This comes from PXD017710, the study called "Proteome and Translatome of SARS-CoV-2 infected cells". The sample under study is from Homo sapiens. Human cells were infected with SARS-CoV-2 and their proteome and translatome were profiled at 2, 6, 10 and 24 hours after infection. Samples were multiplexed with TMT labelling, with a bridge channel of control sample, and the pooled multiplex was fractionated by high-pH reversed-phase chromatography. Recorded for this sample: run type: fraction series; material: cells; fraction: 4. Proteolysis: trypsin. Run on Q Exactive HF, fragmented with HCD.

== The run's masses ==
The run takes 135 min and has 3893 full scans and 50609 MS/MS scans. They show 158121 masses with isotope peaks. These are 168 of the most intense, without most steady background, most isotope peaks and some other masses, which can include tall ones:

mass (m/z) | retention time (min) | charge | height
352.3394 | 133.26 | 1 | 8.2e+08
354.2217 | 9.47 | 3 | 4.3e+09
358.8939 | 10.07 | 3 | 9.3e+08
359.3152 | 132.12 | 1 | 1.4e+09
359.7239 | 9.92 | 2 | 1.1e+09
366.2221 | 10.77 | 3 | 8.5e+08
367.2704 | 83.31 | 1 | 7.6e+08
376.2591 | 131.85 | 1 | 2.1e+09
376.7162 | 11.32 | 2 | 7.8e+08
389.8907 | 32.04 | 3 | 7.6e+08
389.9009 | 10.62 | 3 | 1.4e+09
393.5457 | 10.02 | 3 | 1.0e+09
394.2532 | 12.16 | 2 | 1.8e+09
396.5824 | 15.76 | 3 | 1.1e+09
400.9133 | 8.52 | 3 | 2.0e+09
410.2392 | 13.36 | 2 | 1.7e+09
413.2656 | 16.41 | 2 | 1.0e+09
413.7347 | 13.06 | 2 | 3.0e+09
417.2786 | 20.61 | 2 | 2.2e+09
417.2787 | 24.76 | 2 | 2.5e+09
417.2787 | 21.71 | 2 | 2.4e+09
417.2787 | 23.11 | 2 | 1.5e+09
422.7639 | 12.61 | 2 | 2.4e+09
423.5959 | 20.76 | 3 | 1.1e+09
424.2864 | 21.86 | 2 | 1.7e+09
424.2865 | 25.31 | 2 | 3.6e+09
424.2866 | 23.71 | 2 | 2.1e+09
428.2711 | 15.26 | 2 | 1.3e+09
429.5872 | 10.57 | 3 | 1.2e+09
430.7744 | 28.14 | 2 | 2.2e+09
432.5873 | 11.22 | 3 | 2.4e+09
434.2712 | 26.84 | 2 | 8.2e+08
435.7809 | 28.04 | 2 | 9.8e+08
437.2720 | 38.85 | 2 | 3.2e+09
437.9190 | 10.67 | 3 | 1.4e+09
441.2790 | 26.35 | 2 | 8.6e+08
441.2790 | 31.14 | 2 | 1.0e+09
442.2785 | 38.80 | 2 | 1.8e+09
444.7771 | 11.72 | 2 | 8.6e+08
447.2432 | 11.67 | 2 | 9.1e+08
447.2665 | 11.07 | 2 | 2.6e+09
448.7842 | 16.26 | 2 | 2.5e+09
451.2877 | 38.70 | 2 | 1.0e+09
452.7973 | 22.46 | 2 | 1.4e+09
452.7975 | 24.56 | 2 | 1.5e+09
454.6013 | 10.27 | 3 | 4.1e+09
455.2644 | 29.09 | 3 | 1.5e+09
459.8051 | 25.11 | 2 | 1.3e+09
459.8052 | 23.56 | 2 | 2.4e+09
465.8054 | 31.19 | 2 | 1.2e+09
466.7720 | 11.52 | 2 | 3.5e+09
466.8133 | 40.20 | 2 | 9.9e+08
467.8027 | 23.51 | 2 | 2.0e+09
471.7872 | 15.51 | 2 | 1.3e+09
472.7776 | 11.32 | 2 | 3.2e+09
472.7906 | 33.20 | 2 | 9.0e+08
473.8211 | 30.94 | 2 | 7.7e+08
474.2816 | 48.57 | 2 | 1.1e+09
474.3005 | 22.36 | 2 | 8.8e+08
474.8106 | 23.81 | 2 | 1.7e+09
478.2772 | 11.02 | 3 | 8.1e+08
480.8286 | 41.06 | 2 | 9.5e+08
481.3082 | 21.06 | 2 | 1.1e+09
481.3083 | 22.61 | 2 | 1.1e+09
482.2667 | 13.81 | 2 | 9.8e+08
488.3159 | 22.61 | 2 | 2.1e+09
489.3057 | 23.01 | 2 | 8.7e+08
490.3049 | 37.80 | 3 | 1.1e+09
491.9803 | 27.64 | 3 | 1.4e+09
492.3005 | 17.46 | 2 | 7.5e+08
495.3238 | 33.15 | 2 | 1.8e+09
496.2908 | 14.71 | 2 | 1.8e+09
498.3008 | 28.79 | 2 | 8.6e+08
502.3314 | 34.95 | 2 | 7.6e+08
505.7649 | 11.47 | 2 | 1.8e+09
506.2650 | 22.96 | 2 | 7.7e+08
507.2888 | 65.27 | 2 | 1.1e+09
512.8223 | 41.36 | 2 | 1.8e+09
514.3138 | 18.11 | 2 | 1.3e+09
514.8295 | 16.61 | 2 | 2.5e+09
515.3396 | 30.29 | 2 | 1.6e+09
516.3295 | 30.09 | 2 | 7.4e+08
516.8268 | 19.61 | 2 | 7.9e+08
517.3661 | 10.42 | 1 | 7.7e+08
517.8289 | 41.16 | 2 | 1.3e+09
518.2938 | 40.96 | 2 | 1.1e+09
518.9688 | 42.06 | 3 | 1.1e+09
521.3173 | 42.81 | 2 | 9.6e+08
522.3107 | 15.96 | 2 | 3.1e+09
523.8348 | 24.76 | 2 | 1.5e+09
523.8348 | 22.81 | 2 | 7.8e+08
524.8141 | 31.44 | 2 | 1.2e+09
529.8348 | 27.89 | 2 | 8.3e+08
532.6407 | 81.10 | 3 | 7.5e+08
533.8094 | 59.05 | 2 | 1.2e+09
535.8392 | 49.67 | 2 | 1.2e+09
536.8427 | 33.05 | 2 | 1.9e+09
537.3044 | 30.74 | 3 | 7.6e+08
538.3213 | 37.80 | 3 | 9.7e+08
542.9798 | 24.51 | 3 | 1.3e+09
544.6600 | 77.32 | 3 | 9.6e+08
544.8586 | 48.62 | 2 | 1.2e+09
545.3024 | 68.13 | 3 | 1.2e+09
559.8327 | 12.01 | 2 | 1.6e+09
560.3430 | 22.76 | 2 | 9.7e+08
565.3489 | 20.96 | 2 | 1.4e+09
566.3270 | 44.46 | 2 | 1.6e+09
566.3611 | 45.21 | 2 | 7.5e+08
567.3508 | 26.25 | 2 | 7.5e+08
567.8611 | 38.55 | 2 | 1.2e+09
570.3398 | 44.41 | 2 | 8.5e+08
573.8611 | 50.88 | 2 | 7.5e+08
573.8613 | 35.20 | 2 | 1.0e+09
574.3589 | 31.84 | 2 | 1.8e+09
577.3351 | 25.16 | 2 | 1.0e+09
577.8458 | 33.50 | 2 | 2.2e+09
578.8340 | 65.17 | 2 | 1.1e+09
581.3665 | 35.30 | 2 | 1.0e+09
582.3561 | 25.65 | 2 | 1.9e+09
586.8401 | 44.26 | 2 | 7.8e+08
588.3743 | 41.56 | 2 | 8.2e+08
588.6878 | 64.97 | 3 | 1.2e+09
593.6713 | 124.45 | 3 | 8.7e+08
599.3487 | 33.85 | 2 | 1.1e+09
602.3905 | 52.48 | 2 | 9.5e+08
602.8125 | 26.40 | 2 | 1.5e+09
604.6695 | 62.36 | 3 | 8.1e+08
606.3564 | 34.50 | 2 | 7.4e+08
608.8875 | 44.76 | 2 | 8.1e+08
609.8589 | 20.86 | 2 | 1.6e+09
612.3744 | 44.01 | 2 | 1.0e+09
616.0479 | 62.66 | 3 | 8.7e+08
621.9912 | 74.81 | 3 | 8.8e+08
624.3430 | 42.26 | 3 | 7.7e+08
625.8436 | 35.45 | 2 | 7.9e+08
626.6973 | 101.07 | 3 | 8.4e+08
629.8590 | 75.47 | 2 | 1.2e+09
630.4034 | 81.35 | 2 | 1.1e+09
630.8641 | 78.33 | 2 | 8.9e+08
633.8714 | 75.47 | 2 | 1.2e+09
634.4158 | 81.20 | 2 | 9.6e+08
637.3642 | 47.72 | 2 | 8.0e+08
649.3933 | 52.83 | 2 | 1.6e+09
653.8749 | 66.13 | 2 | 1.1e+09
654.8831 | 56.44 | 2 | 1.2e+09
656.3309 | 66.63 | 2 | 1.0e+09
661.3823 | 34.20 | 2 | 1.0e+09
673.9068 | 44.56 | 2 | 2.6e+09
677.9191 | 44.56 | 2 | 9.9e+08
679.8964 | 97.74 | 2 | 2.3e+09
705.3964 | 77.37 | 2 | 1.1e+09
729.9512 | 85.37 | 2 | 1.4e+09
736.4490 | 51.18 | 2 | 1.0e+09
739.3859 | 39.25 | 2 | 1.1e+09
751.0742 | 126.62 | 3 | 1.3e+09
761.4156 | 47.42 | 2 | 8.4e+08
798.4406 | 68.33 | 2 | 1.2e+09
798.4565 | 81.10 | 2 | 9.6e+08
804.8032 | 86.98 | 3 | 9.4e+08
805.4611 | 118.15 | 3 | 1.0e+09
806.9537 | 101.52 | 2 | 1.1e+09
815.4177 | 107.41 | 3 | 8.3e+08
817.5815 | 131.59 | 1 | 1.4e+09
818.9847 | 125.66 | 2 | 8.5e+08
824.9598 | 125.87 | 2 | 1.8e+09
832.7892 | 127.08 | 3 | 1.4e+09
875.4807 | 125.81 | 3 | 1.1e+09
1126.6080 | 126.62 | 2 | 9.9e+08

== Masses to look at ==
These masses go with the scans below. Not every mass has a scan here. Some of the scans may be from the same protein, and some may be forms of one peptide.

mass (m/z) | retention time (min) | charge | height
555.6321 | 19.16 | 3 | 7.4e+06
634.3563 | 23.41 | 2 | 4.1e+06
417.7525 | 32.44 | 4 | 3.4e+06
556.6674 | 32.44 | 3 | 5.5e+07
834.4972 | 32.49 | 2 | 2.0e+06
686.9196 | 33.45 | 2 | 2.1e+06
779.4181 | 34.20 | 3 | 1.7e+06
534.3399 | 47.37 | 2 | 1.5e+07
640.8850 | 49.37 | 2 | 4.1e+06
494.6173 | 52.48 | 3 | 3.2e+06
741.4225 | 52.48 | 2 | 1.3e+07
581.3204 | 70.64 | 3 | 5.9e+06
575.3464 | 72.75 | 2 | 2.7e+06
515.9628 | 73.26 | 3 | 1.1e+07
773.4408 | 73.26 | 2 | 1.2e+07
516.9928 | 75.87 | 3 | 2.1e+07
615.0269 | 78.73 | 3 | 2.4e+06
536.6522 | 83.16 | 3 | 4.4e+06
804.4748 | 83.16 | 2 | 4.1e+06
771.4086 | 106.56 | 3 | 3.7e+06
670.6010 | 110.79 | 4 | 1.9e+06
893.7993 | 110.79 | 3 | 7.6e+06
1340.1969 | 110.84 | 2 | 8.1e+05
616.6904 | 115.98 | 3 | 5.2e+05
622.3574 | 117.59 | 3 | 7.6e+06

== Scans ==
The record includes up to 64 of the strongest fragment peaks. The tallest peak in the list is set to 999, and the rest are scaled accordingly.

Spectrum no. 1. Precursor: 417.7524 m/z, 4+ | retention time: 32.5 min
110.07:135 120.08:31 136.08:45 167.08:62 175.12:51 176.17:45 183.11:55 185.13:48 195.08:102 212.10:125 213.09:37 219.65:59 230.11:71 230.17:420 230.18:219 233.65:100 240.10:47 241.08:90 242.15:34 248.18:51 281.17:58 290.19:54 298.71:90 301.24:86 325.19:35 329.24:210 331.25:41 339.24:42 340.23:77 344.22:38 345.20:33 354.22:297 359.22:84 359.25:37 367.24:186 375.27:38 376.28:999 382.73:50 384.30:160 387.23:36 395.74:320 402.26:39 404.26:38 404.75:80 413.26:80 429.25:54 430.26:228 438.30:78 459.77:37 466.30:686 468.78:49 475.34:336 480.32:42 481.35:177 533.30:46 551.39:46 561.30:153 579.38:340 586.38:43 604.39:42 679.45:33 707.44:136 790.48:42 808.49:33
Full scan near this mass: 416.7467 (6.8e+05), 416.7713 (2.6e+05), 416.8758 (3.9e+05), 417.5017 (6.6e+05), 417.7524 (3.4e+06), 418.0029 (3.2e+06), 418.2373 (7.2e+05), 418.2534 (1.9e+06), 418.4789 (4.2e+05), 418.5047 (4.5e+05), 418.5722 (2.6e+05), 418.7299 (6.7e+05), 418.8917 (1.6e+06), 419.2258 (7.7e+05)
Annotated peaks:
  376.28 y1 +K(tmt)
  475.34 y2 +V
  604.39 y3 +E
  329.24 b1 +(tmt)-V
  466.30 b2 +H
  233.65 b2++
  579.38 b3 +L
  290.19 b3++
  707.44 b4 +Q
  354.22 b4++
  808.49 b5 +T
  404.75 b5++
  468.78 b6++ +Q
  359.25 y1-NH3
  586.38 y3-H2O
  790.48 b5-H2O
  395.74 b5-H2O++
  459.77 b6-H2O++
  301.24 a1
  438.30 a2
  551.39 a3
  679.45 a4
  212.10 internal QT-H2O
  230.11 internal QT
  242.15 internal LQ
  110.07 Imm-H
  230.17 intact tag
Top candidate: (tmt)-VHLQTQQEVK(tmt)
Certainty: secure

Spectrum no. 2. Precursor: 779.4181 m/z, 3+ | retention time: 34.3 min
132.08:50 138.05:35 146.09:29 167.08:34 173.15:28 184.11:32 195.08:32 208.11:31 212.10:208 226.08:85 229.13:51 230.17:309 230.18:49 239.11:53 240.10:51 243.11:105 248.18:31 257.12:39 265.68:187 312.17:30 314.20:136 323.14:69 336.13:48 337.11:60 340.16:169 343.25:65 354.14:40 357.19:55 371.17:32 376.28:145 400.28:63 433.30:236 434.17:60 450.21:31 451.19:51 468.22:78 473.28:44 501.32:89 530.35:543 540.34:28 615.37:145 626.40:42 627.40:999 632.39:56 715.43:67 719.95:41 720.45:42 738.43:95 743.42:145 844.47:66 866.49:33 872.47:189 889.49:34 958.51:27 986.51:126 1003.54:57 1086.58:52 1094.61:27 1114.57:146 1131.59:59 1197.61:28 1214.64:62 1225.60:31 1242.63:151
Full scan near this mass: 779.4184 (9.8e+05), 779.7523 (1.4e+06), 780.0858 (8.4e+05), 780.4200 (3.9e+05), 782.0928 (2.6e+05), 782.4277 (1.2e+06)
Annotated peaks:
  376.28 y1 +K(tmt)
  433.30 y2 +G
  530.35 y3 +P
  265.68 y3++
  627.40 y4 +P
  314.20 y4++
  1094.61 y8
  343.25 b1 +(tmt)-L
  400.28 b2 +G
  501.32 b3 +T
  615.37 b4 +N
  743.42 b5 +Q
  872.47 b6 +E
  986.51 b7 +N
  1114.57 b8 +Q
  1242.63 b9 +Q
  738.43 y5-NH3
  866.49 y6-NH3
  1225.60 b9-NH3
  715.43 a5
  844.47 a6
  958.51 a7
  1086.58 a8
  1214.64 a9
  184.11 internal PN-CO
  212.10 internal PN
  229.13 internal QQ-CO
  243.11 internal NQ
  257.12 internal QQ
  340.16 internal QPN
  371.17 internal NQQ
  468.22 internal NQQP
  230.17 intact tag
Top candidate: (tmt)-LGTNQENQQPNQQPPGK(tmt)
Certainty: secure

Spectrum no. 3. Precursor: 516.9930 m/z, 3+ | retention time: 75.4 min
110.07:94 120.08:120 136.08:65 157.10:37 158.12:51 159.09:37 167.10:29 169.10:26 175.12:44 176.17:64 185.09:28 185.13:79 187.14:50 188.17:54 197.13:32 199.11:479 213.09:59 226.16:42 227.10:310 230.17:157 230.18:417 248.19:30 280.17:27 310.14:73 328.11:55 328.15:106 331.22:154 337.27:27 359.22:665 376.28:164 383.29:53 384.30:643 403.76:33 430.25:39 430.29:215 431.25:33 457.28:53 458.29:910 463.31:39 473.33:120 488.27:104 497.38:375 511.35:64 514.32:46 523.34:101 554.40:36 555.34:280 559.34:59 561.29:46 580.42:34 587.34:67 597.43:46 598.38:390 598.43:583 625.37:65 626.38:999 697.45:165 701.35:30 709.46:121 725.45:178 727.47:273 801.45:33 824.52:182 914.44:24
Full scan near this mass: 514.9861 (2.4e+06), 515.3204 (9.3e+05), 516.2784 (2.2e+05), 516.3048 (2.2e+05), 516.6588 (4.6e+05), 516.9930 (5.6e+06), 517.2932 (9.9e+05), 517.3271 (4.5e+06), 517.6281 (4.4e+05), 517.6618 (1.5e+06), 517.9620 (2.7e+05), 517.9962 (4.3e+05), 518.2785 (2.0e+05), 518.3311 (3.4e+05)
Annotated peaks: nothing assigned
Top candidate: unknown

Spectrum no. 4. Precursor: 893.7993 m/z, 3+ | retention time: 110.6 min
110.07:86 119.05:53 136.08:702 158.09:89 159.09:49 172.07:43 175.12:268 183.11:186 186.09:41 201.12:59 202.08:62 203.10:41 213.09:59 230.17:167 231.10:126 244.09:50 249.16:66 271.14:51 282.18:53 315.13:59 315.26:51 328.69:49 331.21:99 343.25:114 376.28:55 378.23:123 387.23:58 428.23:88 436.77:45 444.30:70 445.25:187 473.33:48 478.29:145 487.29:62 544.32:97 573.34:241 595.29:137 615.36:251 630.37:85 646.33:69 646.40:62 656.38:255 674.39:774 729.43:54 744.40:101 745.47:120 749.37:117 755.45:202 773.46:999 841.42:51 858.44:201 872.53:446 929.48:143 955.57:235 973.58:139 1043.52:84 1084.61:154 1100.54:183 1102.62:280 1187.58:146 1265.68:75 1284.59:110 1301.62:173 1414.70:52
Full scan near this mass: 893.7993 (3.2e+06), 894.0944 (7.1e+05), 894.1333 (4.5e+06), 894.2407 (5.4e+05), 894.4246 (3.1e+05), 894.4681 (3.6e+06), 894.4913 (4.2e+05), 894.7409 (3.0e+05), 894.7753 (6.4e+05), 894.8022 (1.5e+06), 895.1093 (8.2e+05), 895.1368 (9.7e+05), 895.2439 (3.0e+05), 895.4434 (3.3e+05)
Annotated peaks:
  175.12 y1 +R
  331.21 y3 +GV
  445.25 y4 +N
  544.32 y5 +V
  615.36 y6 +A
  744.40 y7 +E
  858.44 y8 +N
  929.48 y9 +A
  1043.52 y10 +N
  1100.54 y11 +G
  1187.58 y12 +S
  1301.62 y13 +N
  1414.70 y14 +L
  343.25 b1 +(tmt)-L
  444.30 b2 +T
  573.34 b3 +E
  674.39 b4 +T
  773.46 b5 +V
  872.53 b6 +V
  973.58 b7 +T
  1102.62 b8 +E
  1265.68 b9 +Y
  158.09 y1-NH3
  428.23 y4-NH3
  841.42 y8-NH3
  1284.59 y13-NH3
  656.38 b4-H2O
  755.45 b5-H2O
  955.57 b7-H2O
  1084.61 b8-H2O
  315.26 a1
  646.40 a4
  745.47 a5
  172.07 internal GN
  183.11 internal TV-H2O
  186.09 internal NA
  201.12 internal TV
  202.08 internal NS
  203.10 internal TE-CO
  213.09 internal TE-H2O
  231.10 internal TE
  244.09 internal NE
  271.14 internal VNG
  315.13 internal ANE
  136.08 Imm-Y
  230.17 intact tag
Top candidate: (tmt)-LTETVVTEYLNSGNANEAVNGVR
Certainty: secure

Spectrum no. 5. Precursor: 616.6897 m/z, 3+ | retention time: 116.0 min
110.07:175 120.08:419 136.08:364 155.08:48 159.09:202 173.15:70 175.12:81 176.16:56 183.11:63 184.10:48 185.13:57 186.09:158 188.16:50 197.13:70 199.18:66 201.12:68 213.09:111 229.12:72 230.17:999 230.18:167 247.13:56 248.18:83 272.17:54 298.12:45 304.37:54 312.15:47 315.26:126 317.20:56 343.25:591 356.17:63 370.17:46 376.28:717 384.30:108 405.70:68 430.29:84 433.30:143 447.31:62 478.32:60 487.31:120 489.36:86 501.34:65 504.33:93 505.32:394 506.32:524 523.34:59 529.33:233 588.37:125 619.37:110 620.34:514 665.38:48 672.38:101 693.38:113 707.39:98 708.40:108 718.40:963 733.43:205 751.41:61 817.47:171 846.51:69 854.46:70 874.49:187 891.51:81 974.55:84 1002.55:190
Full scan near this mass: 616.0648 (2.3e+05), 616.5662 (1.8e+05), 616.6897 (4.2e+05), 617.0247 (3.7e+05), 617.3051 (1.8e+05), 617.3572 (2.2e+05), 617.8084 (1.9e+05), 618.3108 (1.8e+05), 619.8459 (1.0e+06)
Annotated peaks:
  376.28 y1 +K(tmt)
  505.32 y2 +E
  620.34 y3 +D
  733.43 y4 +I
  846.51 y5 +L
  343.25 b1 +(tmt)-L
  506.32 b2 +Y
  718.40 b4 +PD
  817.47 b5 +V
  874.49 b6 +G
  1002.55 b7 +Q
  487.31 y2-H2O
  315.26 a1
  478.32 a2
  974.55 a7
  186.09 internal GQ
  201.12 internal ID-CO
  213.09 internal PD
  229.12 internal ID
  312.15 internal PDV
  136.08 Imm-Y
  230.17 intact tag
Top candidate: (tmt)-LYPDVGQLIDEK(tmt)
Certainty: secure

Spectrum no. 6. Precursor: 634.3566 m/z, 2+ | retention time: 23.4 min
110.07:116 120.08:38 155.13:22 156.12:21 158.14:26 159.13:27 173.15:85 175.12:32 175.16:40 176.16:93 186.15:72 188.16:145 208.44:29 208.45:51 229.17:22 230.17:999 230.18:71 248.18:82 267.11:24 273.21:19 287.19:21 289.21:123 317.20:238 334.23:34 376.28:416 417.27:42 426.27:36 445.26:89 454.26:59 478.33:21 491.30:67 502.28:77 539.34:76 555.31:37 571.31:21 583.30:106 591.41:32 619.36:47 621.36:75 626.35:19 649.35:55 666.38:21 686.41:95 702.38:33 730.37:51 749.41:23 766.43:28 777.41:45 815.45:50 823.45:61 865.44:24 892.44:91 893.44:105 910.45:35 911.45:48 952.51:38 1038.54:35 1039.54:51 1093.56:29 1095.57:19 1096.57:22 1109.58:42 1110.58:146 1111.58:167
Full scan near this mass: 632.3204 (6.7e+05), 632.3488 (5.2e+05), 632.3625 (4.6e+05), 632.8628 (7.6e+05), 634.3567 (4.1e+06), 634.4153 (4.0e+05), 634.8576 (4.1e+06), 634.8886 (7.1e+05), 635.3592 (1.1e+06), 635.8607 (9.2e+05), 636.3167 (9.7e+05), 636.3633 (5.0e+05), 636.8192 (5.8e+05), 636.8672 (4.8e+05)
Annotated peaks:
  376.28 y1 +K(tmt)
  491.30 y2 +D
  619.36 y3 +Q
  766.43 y4 +F
  823.45 y5 +G
  317.20 b1 +(tmt)-S
  445.26 b2 +Q
  502.28 b3 +G
  649.35 b4 +F
  777.41 b5 +Q
  892.44 b6 +D
  289.21 a1
  417.27 a2
  621.36 a4
  749.41 a5
  120.08 Imm-F
  230.17 intact tag
Top candidate: (tmt)-SQGFQDK(tmt)
Certainty: secure

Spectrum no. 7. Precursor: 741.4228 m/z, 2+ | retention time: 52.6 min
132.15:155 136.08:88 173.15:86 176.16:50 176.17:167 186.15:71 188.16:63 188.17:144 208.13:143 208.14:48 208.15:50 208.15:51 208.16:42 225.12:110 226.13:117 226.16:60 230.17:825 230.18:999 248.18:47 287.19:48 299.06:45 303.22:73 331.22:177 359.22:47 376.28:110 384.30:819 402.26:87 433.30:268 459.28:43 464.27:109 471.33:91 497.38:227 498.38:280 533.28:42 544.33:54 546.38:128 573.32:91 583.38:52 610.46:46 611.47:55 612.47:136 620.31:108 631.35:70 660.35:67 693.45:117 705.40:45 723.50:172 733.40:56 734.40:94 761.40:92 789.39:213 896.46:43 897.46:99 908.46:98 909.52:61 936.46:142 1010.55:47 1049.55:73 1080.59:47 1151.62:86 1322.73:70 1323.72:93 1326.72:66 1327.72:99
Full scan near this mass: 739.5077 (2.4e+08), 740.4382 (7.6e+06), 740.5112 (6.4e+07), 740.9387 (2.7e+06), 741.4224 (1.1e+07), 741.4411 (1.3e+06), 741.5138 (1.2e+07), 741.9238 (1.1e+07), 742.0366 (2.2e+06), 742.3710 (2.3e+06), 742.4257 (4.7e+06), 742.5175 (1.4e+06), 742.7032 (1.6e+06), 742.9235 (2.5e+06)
Annotated peaks:
  376.28 y1 +K(tmt)
  433.30 y2 +G
  546.38 y3 +L
  693.45 y4 +F
  909.52 y6 +SE
  1080.59 y8 +GN
  1151.62 y9 +A
  331.22 b1 +(tmt)-T
  402.26 b2 +A
  459.28 b3 +G
  573.32 b4 +N
  660.35 b5 +S
  789.39 b6 +E
  936.46 b7 +F
  1049.55 b8 +L
  303.22 a1
  761.40 a6
  908.46 a7
  230.17 intact tag
Top candidate: (tmt)-TAGNSEFLGK(tmt)
Certainty: secure

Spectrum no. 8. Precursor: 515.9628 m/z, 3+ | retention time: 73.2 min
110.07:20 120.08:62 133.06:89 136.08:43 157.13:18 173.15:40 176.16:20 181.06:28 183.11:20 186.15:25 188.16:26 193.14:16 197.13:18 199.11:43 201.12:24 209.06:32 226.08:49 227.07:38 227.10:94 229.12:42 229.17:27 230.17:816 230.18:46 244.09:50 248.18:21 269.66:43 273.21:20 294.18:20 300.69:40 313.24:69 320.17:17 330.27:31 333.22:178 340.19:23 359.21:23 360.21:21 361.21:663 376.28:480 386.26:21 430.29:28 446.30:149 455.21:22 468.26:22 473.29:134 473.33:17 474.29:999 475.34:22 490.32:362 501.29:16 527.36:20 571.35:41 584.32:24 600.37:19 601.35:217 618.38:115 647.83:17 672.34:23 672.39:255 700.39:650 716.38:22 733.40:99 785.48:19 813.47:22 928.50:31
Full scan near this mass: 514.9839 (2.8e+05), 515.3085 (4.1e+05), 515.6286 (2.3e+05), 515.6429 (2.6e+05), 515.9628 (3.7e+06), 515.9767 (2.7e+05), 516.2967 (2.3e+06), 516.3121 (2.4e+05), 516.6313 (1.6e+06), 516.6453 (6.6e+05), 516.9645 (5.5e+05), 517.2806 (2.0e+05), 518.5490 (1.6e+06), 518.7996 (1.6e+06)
Annotated peaks:
  376.28 y1 +K(tmt)
  490.32 y2 +N
  618.38 y3 +Q
  733.40 y4 +D
  361.21 b1 +(tmt)-M
  474.29 b2 +L
  571.35 b3 +P
  700.39 b4 +E
  813.47 b5 +I
  928.50 b6 +D
  473.29 y2-NH3
  600.37 y3-H2O
  601.35 y3-NH3
  716.38 y4-NH3
  333.22 a1
  446.30 a2
  672.39 a4
  785.48 a5
  199.11 internal PE-CO
  201.12 internal ID-CO
  227.10 internal PE
  229.12 internal ID
  244.09 internal DQ
  340.19 internal LPE
  455.21 internal PEID
  230.17 intact tag
Top candidate: (tmt)-MLPEIDQNK(tmt)
Certainty: secure

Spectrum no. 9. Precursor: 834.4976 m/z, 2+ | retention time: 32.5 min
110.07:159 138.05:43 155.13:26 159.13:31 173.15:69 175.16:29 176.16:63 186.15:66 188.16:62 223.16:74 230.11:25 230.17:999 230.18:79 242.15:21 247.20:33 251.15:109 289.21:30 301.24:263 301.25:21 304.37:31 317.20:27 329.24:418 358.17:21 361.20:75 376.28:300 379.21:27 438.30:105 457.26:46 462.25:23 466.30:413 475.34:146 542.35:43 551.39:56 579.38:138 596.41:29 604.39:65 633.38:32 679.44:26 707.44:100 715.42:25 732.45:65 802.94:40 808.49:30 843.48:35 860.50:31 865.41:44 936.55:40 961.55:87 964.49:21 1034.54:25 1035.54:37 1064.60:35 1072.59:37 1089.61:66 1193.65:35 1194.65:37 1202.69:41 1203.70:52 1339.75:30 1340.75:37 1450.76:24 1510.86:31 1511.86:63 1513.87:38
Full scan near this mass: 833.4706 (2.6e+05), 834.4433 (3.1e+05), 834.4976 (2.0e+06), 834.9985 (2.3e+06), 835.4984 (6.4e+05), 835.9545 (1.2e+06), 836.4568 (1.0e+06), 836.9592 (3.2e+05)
The same neutral mass as scan 1, in a different charge state and at about the same time. Shared peaks include that scan's b1, b2, b3, b4, b5, y1, y2 and y3.
Annotated peaks:
  376.28 y1 +K(tmt)
  475.34 y2 +V
  604.39 y3 +E
  732.45 y4 +Q
  860.50 y5 +Q
  961.55 y6 +T
  1089.61 y7 +Q
  1202.69 y8 +L
  1339.75 y9 +H
  329.24 b1 +(tmt)-V
  466.30 b2 +H
  579.38 b3 +L
  707.44 b4 +Q
  808.49 b5 +T
  936.55 b6 +Q
  1064.60 b7 +Q
  1193.65 b8 +E
  715.42 y4-NH3
  843.48 y5-NH3
  1072.59 y7-NH3
  301.24 a1
  438.30 a2
  551.39 a3
  679.44 a4
  223.16 internal HL-CO
  230.11 internal QT
  242.15 internal LQ
  251.15 internal HL
  358.17 internal QTQ
  379.21 internal HLQ
  110.07 Imm-H
  230.17 intact tag
  1194.65 b8 isotope
  1203.70 y8 isotope
  1340.75 y9 isotope
Top candidate: (tmt)-VHLQTQQEVK(tmt)
Certainty: secure

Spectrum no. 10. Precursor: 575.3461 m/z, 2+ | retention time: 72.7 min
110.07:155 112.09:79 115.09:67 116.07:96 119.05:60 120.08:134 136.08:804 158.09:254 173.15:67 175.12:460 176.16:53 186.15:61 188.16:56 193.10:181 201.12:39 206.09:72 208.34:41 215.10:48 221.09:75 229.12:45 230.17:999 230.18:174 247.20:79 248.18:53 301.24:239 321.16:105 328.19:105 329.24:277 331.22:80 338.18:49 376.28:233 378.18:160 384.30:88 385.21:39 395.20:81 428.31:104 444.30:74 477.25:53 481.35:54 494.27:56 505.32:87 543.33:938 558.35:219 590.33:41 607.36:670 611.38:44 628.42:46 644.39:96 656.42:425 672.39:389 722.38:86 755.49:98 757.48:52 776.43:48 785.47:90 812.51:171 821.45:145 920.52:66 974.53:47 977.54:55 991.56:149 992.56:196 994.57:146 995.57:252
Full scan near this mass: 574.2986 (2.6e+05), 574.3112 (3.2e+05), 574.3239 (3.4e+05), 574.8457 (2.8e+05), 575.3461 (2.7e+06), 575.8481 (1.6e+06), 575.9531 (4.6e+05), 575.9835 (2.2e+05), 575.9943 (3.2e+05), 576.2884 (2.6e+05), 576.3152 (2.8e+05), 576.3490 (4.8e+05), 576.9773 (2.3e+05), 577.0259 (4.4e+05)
Annotated peaks:
  175.12 y1 +R
  338.18 y2 +Y
  395.20 y3 +G
  494.27 y4 +V
  607.36 y5 +L
  722.38 y6 +D
  821.45 y7 +V
  329.24 b1 +(tmt)-V
  428.31 b2 +V
  543.33 b3 +D
  656.42 b4 +L
  755.49 b5 +V
  812.51 b6 +G
  158.09 y1-NH3
  321.16 y2-NH3
  378.18 y3-NH3
  477.25 y4-NH3
  590.33 y5-NH3
  301.24 a1
  628.42 a4
  193.10 internal GY-CO
  201.12 internal DL-CO
  215.10 internal VD
  221.09 internal GY
  229.12 internal DL
  328.19 internal VDL
  385.21 internal DLVG
  112.09 Imm-R-NH3
  136.08 Imm-Y
  230.17 intact tag
Top candidate: (tmt)-VVDLVGYR
Certainty: secure

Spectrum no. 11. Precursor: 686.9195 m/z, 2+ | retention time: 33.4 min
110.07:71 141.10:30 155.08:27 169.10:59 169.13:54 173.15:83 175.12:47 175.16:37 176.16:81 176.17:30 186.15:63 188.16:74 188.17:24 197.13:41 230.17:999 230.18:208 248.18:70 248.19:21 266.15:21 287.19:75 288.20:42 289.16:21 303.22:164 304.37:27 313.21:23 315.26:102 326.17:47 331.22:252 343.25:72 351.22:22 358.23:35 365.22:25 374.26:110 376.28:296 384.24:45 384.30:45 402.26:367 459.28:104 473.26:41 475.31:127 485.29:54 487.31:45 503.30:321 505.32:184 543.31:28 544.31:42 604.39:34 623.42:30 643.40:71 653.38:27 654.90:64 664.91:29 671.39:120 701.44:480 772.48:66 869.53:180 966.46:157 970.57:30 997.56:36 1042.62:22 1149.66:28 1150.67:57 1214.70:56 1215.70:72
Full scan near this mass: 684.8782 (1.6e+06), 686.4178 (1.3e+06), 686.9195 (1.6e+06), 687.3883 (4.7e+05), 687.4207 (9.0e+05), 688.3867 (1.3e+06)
Annotated peaks: nothing assigned
Top candidate: unidentified

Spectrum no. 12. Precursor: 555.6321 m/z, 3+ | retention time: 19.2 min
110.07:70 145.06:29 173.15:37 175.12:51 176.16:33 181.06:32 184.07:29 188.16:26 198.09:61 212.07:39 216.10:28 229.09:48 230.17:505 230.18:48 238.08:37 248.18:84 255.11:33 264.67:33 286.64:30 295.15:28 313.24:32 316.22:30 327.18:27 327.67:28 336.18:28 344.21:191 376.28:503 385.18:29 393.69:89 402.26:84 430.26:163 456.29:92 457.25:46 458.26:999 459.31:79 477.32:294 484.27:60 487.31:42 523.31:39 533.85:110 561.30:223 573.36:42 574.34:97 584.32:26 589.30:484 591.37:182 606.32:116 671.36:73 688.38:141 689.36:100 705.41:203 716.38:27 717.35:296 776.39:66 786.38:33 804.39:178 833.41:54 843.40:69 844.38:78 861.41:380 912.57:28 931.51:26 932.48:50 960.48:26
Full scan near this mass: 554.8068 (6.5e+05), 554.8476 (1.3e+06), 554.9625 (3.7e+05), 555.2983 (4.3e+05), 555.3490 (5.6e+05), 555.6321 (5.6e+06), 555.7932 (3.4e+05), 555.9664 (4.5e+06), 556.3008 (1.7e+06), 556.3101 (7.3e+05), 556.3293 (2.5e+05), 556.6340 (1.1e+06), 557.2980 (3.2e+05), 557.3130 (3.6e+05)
Annotated peaks:
  376.28 y1 +K(tmt)
  477.32 y2 +T
  591.37 y3 +N
  705.41 y4 +N
  344.21 b1 +(tmt)-N
  458.26 b2 +N
  589.30 b3 +M
  717.35 b4 +Q
  804.39 b5 +S
  861.41 b6 +G
  960.48 b7 +V
  459.31 y2-H2O
  573.36 y3-H2O
  574.34 y3-NH3
  688.38 y4-NH3
  931.51 y7-NH3
  786.38 b5-H2O
  843.40 b6-H2O
  844.38 b6-NH3
  316.22 a1
  430.26 a2
  561.30 a3
  689.36 a4
  776.39 a5
  833.41 a6
  932.48 a7
  145.06 internal SG
  198.09 internal QS-H2O
  216.10 internal QS
  229.09 internal NN
  230.17 intact tag
Top candidate: (tmt)-NNMQSGVNNTK(tmt)
Certainty: secure

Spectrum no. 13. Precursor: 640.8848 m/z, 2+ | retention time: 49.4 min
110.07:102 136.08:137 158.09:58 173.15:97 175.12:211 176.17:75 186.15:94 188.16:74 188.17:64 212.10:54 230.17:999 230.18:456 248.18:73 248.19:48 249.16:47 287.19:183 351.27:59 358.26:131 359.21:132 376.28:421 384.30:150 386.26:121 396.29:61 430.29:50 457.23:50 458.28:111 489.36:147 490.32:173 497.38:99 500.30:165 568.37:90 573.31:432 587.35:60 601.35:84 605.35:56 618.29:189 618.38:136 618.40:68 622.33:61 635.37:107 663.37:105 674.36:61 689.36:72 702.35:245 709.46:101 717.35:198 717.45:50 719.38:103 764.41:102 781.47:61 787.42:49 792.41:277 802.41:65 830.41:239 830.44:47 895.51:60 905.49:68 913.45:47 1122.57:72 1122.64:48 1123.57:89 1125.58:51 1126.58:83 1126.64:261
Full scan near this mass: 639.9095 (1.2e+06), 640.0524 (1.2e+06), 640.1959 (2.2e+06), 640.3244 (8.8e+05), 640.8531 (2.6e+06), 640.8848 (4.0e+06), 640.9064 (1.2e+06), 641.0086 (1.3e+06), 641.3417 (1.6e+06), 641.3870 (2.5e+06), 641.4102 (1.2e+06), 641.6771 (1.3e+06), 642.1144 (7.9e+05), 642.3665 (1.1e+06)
Annotated peaks:
  376.28 y1 +K(tmt)
  489.36 y2 +I
  618.40 y3 +E
  781.47 y4 +Y
  895.51 y5 +N
  287.19 b1 +(tmt)-G
  386.26 b2 +V
  500.30 b3 +N
  663.37 b4 +Y
  792.41 b5 +E
  905.49 b6 +I
  358.26 a2
  635.37 a4
  764.41 a5
  136.08 Imm-Y
  230.17 intact tag
Top candidate: (tmt)-GVNYEIK(tmt)
Certainty: secure
Likely interfering peptide: (tmt)-EVDEQM(ox)LNVQNK(tmt), 3+, precursor 641.01. Ions: b2 458.28, y2 490.32, b3 573.31, y3 618.38, b4 702.35, y4 717.45, b5 830.41

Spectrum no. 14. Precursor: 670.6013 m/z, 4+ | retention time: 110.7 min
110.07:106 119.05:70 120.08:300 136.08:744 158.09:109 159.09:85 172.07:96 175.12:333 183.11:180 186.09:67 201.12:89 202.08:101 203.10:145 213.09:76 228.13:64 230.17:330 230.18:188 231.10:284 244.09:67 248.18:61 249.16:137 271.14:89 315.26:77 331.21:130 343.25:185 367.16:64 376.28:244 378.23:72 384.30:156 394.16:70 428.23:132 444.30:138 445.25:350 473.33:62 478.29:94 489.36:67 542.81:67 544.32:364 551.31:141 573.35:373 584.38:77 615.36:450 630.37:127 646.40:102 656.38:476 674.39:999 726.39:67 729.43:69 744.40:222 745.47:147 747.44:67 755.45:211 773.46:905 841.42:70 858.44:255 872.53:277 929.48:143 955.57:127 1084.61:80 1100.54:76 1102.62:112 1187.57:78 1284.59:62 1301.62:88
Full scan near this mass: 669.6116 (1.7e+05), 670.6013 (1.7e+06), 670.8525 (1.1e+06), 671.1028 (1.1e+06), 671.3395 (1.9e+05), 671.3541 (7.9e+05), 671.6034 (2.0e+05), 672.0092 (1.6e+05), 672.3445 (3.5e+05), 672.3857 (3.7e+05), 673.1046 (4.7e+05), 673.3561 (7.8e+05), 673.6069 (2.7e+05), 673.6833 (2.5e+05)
Same neutral mass as scan 4, in a different charge state and at about the same time. The peaks in common include scan 4's y5, y6, y7, y8, y9, y11, y12 and y13.
Annotated peaks:
  175.12 y1 +R
  331.21 y3 +GV
  445.25 y4 +N
  544.32 y5 +V
  615.36 y6 +A
  744.40 y7 +E
  858.44 y8 +N
  929.48 y9 +A
  1100.54 y11 +GN
  1187.57 y12 +S
  1301.62 y13 +N
  343.25 b1 +(tmt)-L
  444.30 b2 +T
  573.35 b3 +E
  674.39 b4 +T
  773.46 b5 +V
  872.53 b6 +V
  1102.62 b8 +TE
  158.09 y1-NH3
  428.23 y4-NH3
  726.39 y7-H2O
  841.42 y8-NH3
  1284.59 y13-NH3
  656.38 b4-H2O
  755.45 b5-H2O
  955.57 b7-H2O
  1084.61 b8-H2O
  315.26 a1
  646.40 a4
  745.47 a5
  172.07 internal GN
  183.11 internal TV-H2O
  186.09 internal NA
  201.12 internal TV
  202.08 internal NS
  203.10 internal TE-CO
  213.09 internal TE-H2O
  228.13 internal LN
  231.10 internal TE
  244.09 internal NE
  271.14 internal VNG
  394.16 internal TEY
  136.08 Imm-Y
  230.17 intact tag
Top candidate: (tmt)-LTETVVTEYLNSGNANEAVNGVR
Certainty: secure

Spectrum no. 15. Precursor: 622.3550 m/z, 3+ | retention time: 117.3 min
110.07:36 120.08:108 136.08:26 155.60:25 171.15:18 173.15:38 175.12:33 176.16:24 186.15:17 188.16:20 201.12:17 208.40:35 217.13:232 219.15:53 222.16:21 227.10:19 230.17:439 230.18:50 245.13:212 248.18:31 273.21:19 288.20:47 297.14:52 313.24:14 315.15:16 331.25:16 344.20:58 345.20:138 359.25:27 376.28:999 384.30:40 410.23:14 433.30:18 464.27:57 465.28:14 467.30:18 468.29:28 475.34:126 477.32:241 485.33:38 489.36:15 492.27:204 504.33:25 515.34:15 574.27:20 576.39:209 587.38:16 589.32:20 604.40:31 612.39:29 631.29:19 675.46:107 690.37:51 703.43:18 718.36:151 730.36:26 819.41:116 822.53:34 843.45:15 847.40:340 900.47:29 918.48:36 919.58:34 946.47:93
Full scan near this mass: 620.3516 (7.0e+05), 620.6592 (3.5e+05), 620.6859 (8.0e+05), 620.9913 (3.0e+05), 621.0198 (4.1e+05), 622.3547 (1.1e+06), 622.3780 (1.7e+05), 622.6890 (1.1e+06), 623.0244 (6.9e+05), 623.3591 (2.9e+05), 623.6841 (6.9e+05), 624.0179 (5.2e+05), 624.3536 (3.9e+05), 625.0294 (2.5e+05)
Annotated peaks:
  376.28 y1 +K(tmt)
  477.32 y2 +T
  576.39 y3 +V
  675.46 y4 +V
  822.53 y5 +F
  919.58 y6 +P
  345.20 b1 +(tmt)-D
  492.27 b2 +F
  589.32 b3 +P
  718.36 b4 +E
  847.40 b5 +E
  946.47 b6 +V
  359.25 y1-NH3
  464.27 a2
  690.37 a4
  819.41 a5
  918.48 a6
  201.12 internal VT
  217.13 internal FP-CO
  227.10 internal PE
  245.13 internal FP
  344.20 internal VPF
  120.08 Imm-F
  230.17 intact tag
Top candidate: (tmt)-DFPEEVPFVVTK(tmt)
Certainty: secure

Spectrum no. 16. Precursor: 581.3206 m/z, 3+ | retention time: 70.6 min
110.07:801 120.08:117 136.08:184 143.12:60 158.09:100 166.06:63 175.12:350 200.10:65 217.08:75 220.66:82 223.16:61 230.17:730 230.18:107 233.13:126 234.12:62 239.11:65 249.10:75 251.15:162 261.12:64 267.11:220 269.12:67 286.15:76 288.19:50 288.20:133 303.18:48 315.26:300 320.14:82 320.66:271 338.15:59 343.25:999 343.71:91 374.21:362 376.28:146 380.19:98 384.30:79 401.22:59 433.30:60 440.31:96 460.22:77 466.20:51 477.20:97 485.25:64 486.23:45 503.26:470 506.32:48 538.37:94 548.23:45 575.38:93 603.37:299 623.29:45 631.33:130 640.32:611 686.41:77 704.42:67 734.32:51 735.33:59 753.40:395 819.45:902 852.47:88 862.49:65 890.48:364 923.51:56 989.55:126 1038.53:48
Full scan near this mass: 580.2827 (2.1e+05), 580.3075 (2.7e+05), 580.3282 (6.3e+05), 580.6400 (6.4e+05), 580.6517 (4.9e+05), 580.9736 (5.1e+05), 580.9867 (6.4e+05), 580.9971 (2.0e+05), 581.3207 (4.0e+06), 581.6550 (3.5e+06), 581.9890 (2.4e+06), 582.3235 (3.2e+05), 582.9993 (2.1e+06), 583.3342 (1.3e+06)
Annotated peaks:
  175.12 y1 +R
  303.18 y2 +Q
  374.21 y3 +A
  503.26 y4 +E
  640.32 y5 +H
  320.66 y5++
  753.40 y6 +L
  852.47 y7 +V
  923.51 y8 +A
  1038.53 y9 +D
  343.25 b1 +(tmt)-L
  440.31 b2 +P
  603.37 b3 +Y
  704.42 b4 +T
  819.45 b5 +D
  890.48 b6 +A
  989.55 b7 +V
  158.09 y1-NH3
  286.15 y2-NH3
  485.25 y4-H2O
  486.23 y4-NH3
  623.29 y5-NH3
  686.41 b4-H2O
  315.26 a1
  575.38 a3
  862.49 a6
  200.10 internal AQ
  217.08 internal TD
  223.16 internal LH-CO
  233.13 internal PY-CO
  239.11 internal HE-CO
  249.10 internal HE-H2O
  251.15 internal LH
  261.12 internal PY
  267.11 internal HE
  320.14 internal HEA-H2O
  338.15 internal HEA
  380.19 internal LHE
  466.20 internal HEAQ
  477.20 internal PYTD
  548.23 internal PYTDA
  110.07 Imm-H
  136.08 Imm-Y
  230.17 intact tag
Top candidate: (tmt)-LPYTDAVLHEAQR
Certainty: secure

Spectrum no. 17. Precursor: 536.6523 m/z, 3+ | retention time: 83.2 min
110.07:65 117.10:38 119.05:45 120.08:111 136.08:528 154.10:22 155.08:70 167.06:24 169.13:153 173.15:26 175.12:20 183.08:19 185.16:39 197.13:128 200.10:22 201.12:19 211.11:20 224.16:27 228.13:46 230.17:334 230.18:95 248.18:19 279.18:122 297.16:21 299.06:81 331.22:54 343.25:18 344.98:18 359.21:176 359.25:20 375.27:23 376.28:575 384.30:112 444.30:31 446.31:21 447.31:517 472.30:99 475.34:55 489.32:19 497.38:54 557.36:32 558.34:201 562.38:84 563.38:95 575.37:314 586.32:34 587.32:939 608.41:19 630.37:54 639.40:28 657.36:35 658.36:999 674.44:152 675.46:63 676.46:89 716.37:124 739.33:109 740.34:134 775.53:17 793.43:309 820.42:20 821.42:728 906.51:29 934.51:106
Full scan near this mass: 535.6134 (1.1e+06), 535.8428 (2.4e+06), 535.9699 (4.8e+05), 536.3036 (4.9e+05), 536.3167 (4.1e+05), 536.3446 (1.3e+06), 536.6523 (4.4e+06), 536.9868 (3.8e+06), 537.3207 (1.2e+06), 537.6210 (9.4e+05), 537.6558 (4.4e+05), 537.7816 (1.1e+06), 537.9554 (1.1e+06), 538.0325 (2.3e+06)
Annotated peaks:
  376.28 y1 +K(tmt)
  447.31 y2 +A
  224.16 y2++
  575.37 y3 +Q
  674.44 y4 +V
  359.21 b1 +(tmt)-E
  472.30 b2 +I
  587.32 b3 +D
  658.36 b4 +A
  821.42 b5 +Y
  934.51 b6 +I
  359.25 y1-NH3
  557.36 y3-H2O
  558.34 y3-NH3
  331.22 a1
  444.30 a2
  630.37 a4
  793.43 a5
  906.51 a6
  200.10 internal QA
  228.13 internal VQ
  136.08 Imm-Y
  230.17 intact tag
Top candidate: (tmt)-EIDAYIVQAK(tmt)
Certainty: secure

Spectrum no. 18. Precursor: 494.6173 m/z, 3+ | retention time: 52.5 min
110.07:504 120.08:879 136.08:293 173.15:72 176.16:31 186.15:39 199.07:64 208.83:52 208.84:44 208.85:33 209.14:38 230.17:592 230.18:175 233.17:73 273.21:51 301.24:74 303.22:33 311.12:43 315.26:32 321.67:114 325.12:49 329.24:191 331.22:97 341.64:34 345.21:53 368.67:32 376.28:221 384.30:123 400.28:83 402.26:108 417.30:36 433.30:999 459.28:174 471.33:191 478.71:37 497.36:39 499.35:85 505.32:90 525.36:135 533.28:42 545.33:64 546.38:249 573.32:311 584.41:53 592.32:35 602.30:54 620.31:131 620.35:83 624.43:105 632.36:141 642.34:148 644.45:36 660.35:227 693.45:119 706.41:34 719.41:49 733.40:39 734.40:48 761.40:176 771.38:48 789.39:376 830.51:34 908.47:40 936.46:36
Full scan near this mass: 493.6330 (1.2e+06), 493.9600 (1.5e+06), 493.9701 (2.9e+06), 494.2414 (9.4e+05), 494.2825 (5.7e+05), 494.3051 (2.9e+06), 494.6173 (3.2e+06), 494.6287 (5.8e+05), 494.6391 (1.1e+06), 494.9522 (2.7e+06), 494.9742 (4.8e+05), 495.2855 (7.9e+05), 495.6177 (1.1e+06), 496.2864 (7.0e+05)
The same neutral mass as scan 7, at another charge and at about the same time. Recurring here: that scan's b4, b5, b6, b7, y1, y2, y3 and y4.
Annotated peaks:
  376.28 y1 +K(tmt)
  433.30 y2 +G
  546.38 y3 +L
  693.45 y4 +F
  331.22 b1 +(tmt)-T
  402.26 b2 +A
  459.28 b3 +G
  573.32 b4 +N
  660.35 b5 +S
  789.39 b6 +E
  936.46 b7 +F
  642.34 b5-H2O
  771.38 b6-H2O
  303.22 a1
  545.33 a4
  632.36 a5
  761.40 a6
  908.47 a7
  120.08 Imm-F
  230.17 intact tag
Top candidate: (tmt)-TAGNSEFLGK(tmt)
Certainty: secure

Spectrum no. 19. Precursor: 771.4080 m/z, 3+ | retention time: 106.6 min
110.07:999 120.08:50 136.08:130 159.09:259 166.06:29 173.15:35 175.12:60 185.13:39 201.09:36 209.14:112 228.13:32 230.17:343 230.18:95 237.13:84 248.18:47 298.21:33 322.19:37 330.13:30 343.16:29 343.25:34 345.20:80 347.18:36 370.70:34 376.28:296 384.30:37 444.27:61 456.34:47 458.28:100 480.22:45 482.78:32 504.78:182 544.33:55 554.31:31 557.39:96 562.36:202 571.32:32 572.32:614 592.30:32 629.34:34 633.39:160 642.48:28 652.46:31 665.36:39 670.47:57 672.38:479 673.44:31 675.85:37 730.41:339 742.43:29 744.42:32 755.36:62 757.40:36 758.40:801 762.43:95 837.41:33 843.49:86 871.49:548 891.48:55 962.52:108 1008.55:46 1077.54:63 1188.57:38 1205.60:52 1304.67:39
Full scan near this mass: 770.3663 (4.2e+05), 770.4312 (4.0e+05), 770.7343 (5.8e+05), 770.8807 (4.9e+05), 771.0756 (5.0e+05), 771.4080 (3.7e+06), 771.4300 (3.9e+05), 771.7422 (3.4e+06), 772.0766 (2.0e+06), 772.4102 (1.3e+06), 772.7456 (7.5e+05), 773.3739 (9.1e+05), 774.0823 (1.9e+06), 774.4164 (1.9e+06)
Annotated peaks:
  376.28 y1 +K(tmt)
  562.36 y2 +W
  633.39 y3 +A
  762.43 y4 +E
  891.48 y5 +E
  962.52 y6 +A
  1077.54 y7 +D
  1205.60 y8 +Q
  1304.67 y9 +V
  345.20 b1 +(tmt)-D
  458.28 b2 +L
  572.32 b3 +N
  758.40 b4 +W
  871.49 b5 +I
  1008.55 b6 +H
  504.78 b6++
  554.31 b7++ +V
  675.85 b9++ +QD
  744.42 y4-H2O
  1188.57 y8-NH3
  544.33 a3
  730.41 a4
  843.49 a5
  201.09 internal AE
  209.14 internal HV-CO
  228.13 internal LN
  237.13 internal HV
  330.13 internal AEE
  343.16 internal VQD
  480.22 internal HVQD
  110.07 Imm-H
  159.09 Imm-W
  230.17 intact tag
Top candidate: (tmt)-DLNWIHVQDAEEAWK(tmt)
Certainty: secure

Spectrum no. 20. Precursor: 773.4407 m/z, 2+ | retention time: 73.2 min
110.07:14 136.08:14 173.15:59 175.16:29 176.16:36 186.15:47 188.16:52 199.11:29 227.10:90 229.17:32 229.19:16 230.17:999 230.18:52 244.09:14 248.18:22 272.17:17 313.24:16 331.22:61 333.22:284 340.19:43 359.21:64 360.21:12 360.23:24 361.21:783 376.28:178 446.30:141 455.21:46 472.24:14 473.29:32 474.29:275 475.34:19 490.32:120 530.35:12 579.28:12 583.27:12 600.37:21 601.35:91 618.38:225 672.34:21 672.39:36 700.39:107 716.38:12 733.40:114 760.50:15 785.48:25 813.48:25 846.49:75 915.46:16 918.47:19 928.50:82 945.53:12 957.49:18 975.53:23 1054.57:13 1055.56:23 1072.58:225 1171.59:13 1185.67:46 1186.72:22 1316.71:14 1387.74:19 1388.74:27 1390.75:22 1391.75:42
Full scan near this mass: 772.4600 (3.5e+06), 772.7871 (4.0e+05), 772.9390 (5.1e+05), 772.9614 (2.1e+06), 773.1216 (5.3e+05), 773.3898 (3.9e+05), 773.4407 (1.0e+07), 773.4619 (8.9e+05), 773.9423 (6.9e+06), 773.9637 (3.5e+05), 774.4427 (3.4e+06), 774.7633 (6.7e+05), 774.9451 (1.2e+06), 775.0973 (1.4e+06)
Same neutral mass as scan 8, at another charge and at about the same time. Recurring here: scan 8's b2, b4, b5, b6, y1, y2, y3 and y4.
Annotated peaks:
  376.28 y1 +K(tmt)
  490.32 y2 +N
  618.38 y3 +Q
  733.40 y4 +D
  846.49 y5 +I
  975.53 y6 +E
  1072.58 y7 +P
  1185.67 y8 +L
  361.21 b1 +(tmt)-M
  474.29 b2 +L
  700.39 b4 +PE
  813.48 b5 +I
  928.50 b6 +D
  473.29 y2-NH3
  600.37 y3-H2O
  601.35 y3-NH3
  716.38 y4-NH3
  1054.57 y7-H2O
  1055.56 y7-NH3
  333.22 a1
  446.30 a2
  672.39 a4
  785.48 a5
  199.11 internal PE-CO
  227.10 internal PE
  244.09 internal DQ
  340.19 internal LPE
  455.21 internal PEID
  583.27 internal PEIDQ
  230.17 intact tag
Top candidate: (tmt)-MLPEIDQNK(tmt)
Certainty: secure

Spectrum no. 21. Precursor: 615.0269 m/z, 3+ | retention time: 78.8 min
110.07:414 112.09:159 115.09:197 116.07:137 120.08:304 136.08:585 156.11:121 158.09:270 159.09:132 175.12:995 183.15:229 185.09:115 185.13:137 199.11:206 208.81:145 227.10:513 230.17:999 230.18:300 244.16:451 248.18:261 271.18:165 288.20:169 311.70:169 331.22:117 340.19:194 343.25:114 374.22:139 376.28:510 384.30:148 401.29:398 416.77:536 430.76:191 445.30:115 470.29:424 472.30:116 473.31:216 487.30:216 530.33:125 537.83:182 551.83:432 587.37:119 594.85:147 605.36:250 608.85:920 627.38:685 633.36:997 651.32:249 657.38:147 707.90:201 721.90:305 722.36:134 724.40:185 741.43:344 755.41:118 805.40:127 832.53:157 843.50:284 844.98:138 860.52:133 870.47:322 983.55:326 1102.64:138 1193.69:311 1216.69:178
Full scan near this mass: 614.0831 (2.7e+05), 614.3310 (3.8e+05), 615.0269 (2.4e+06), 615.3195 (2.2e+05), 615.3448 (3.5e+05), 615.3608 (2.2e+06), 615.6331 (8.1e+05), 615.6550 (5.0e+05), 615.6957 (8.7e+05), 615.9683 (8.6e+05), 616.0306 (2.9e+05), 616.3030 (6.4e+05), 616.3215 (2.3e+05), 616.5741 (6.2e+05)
Annotated peaks:
  175.12 y1 +R
  288.20 y2 +L
  401.29 y3 +I
  530.33 y4 +E
  627.38 y5 +P
  741.43 y6 +N
  870.47 y7 +E
  983.55 y8 +L
  1193.69 y10 +PI
  331.22 b1 +(tmt)-T
  244.16 b2++ +R
  374.22 b4++ +YP
  860.52 b5 +I
  430.76 b5++
  487.30 b6++ +L
  1102.64 b7 +E
  551.83 b7++
  1216.69 b8 +N
  608.85 b8++
  657.38 b9++ +P
  721.90 b10++ +E
  158.09 y1-NH3
  271.18 y2-NH3
  724.40 y6-NH3
  470.29 b2-NH3
  633.36 b3-NH3
  843.50 b5-NH3
  832.53 a5
  199.11 internal PE-CO
  227.10 internal PE
  340.19 internal PEI
  112.09 Imm-R-NH3
  136.08 Imm-Y
  230.17 intact tag
Top candidate: (tmt)-TRYPILENPEILR
Certainty: secure

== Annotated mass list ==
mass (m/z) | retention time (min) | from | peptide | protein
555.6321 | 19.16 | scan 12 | (tmt)-NNMQSGVNNTK(tmt) | NDUFS4
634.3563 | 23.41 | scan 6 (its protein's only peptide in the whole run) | (tmt)-SQGFQDK(tmt) | ICA1 (rests on one peptide)
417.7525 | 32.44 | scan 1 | (tmt)-VHLQTQQEVK(tmt) | SLC25A10
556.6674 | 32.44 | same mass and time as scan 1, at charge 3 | (tmt)-VHLQTQQEVK(tmt) | SLC25A10
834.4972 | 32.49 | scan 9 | (tmt)-VHLQTQQEVK(tmt) | SLC25A10
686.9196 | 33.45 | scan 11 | unknown | -
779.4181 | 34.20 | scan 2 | (tmt)-LGTNQENQQPNQQPPGK(tmt) | KIF20A
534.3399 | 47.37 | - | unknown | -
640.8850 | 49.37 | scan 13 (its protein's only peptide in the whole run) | (tmt)-GVNYEIK(tmt) | ROBO1 (rests on one peptide)
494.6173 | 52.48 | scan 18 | (tmt)-TAGNSEFLGK(tmt) | EIF4G2
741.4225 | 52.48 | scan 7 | (tmt)-TAGNSEFLGK(tmt) | EIF4G2
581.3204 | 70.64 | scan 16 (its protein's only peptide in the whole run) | (tmt)-LPYTDAVLHEAQR | CYP2S1 (rests on one peptide)
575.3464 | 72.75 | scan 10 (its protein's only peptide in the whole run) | (tmt)-VVDLVGYR | TRIM56 (rests on one peptide)
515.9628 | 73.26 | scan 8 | (tmt)-MLPEIDQNK(tmt) | EIF4G2
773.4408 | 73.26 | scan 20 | (tmt)-MLPEIDQNK(tmt) | EIF4G2
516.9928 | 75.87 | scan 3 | unknown | -
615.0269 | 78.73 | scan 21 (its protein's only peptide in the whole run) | (tmt)-TRYPILENPEILR | CCNH (rests on one peptide)
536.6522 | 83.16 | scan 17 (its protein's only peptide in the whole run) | (tmt)-EIDAYIVQAK(tmt) | REEP4 (rests on one peptide)
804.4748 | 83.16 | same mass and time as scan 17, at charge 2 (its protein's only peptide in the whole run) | (tmt)-EIDAYIVQAK(tmt) | REEP4 (rests on one peptide)
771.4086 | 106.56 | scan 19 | (tmt)-DLNWIHVQDAEEAWK(tmt) | KIF20A
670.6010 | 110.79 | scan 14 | (tmt)-LTETVVTEYLNSGNANEAVNGVR | EIF4G2
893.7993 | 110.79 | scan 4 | (tmt)-LTETVVTEYLNSGNANEAVNGVR | EIF4G2
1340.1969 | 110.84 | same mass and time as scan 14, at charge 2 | (tmt)-LTETVVTEYLNSGNANEAVNGVR | EIF4G2
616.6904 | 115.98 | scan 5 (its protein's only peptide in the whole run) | (tmt)-LYPDVGQLIDEK(tmt) | SESN1 (rests on one peptide)
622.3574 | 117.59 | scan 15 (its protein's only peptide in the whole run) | (tmt)-DFPEEVPFVVTK(tmt) | GMIP (rests on one peptide)

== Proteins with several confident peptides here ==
- Scans 2 and 19: 2 peptides of Kinesin-like protein KIF20A (KIF20A, O95235). These scans cover residues 343-357 and 830-846 of its 890 residues.
- Scans 4, 7, 8, 14, 18 and 20: 3 peptides of Eukaryotic translation initiation factor 4 gamma 2 (EIF4G2, P78344). These scans cover residues 32-41, 547-569 and 704-712 of its 907 residues.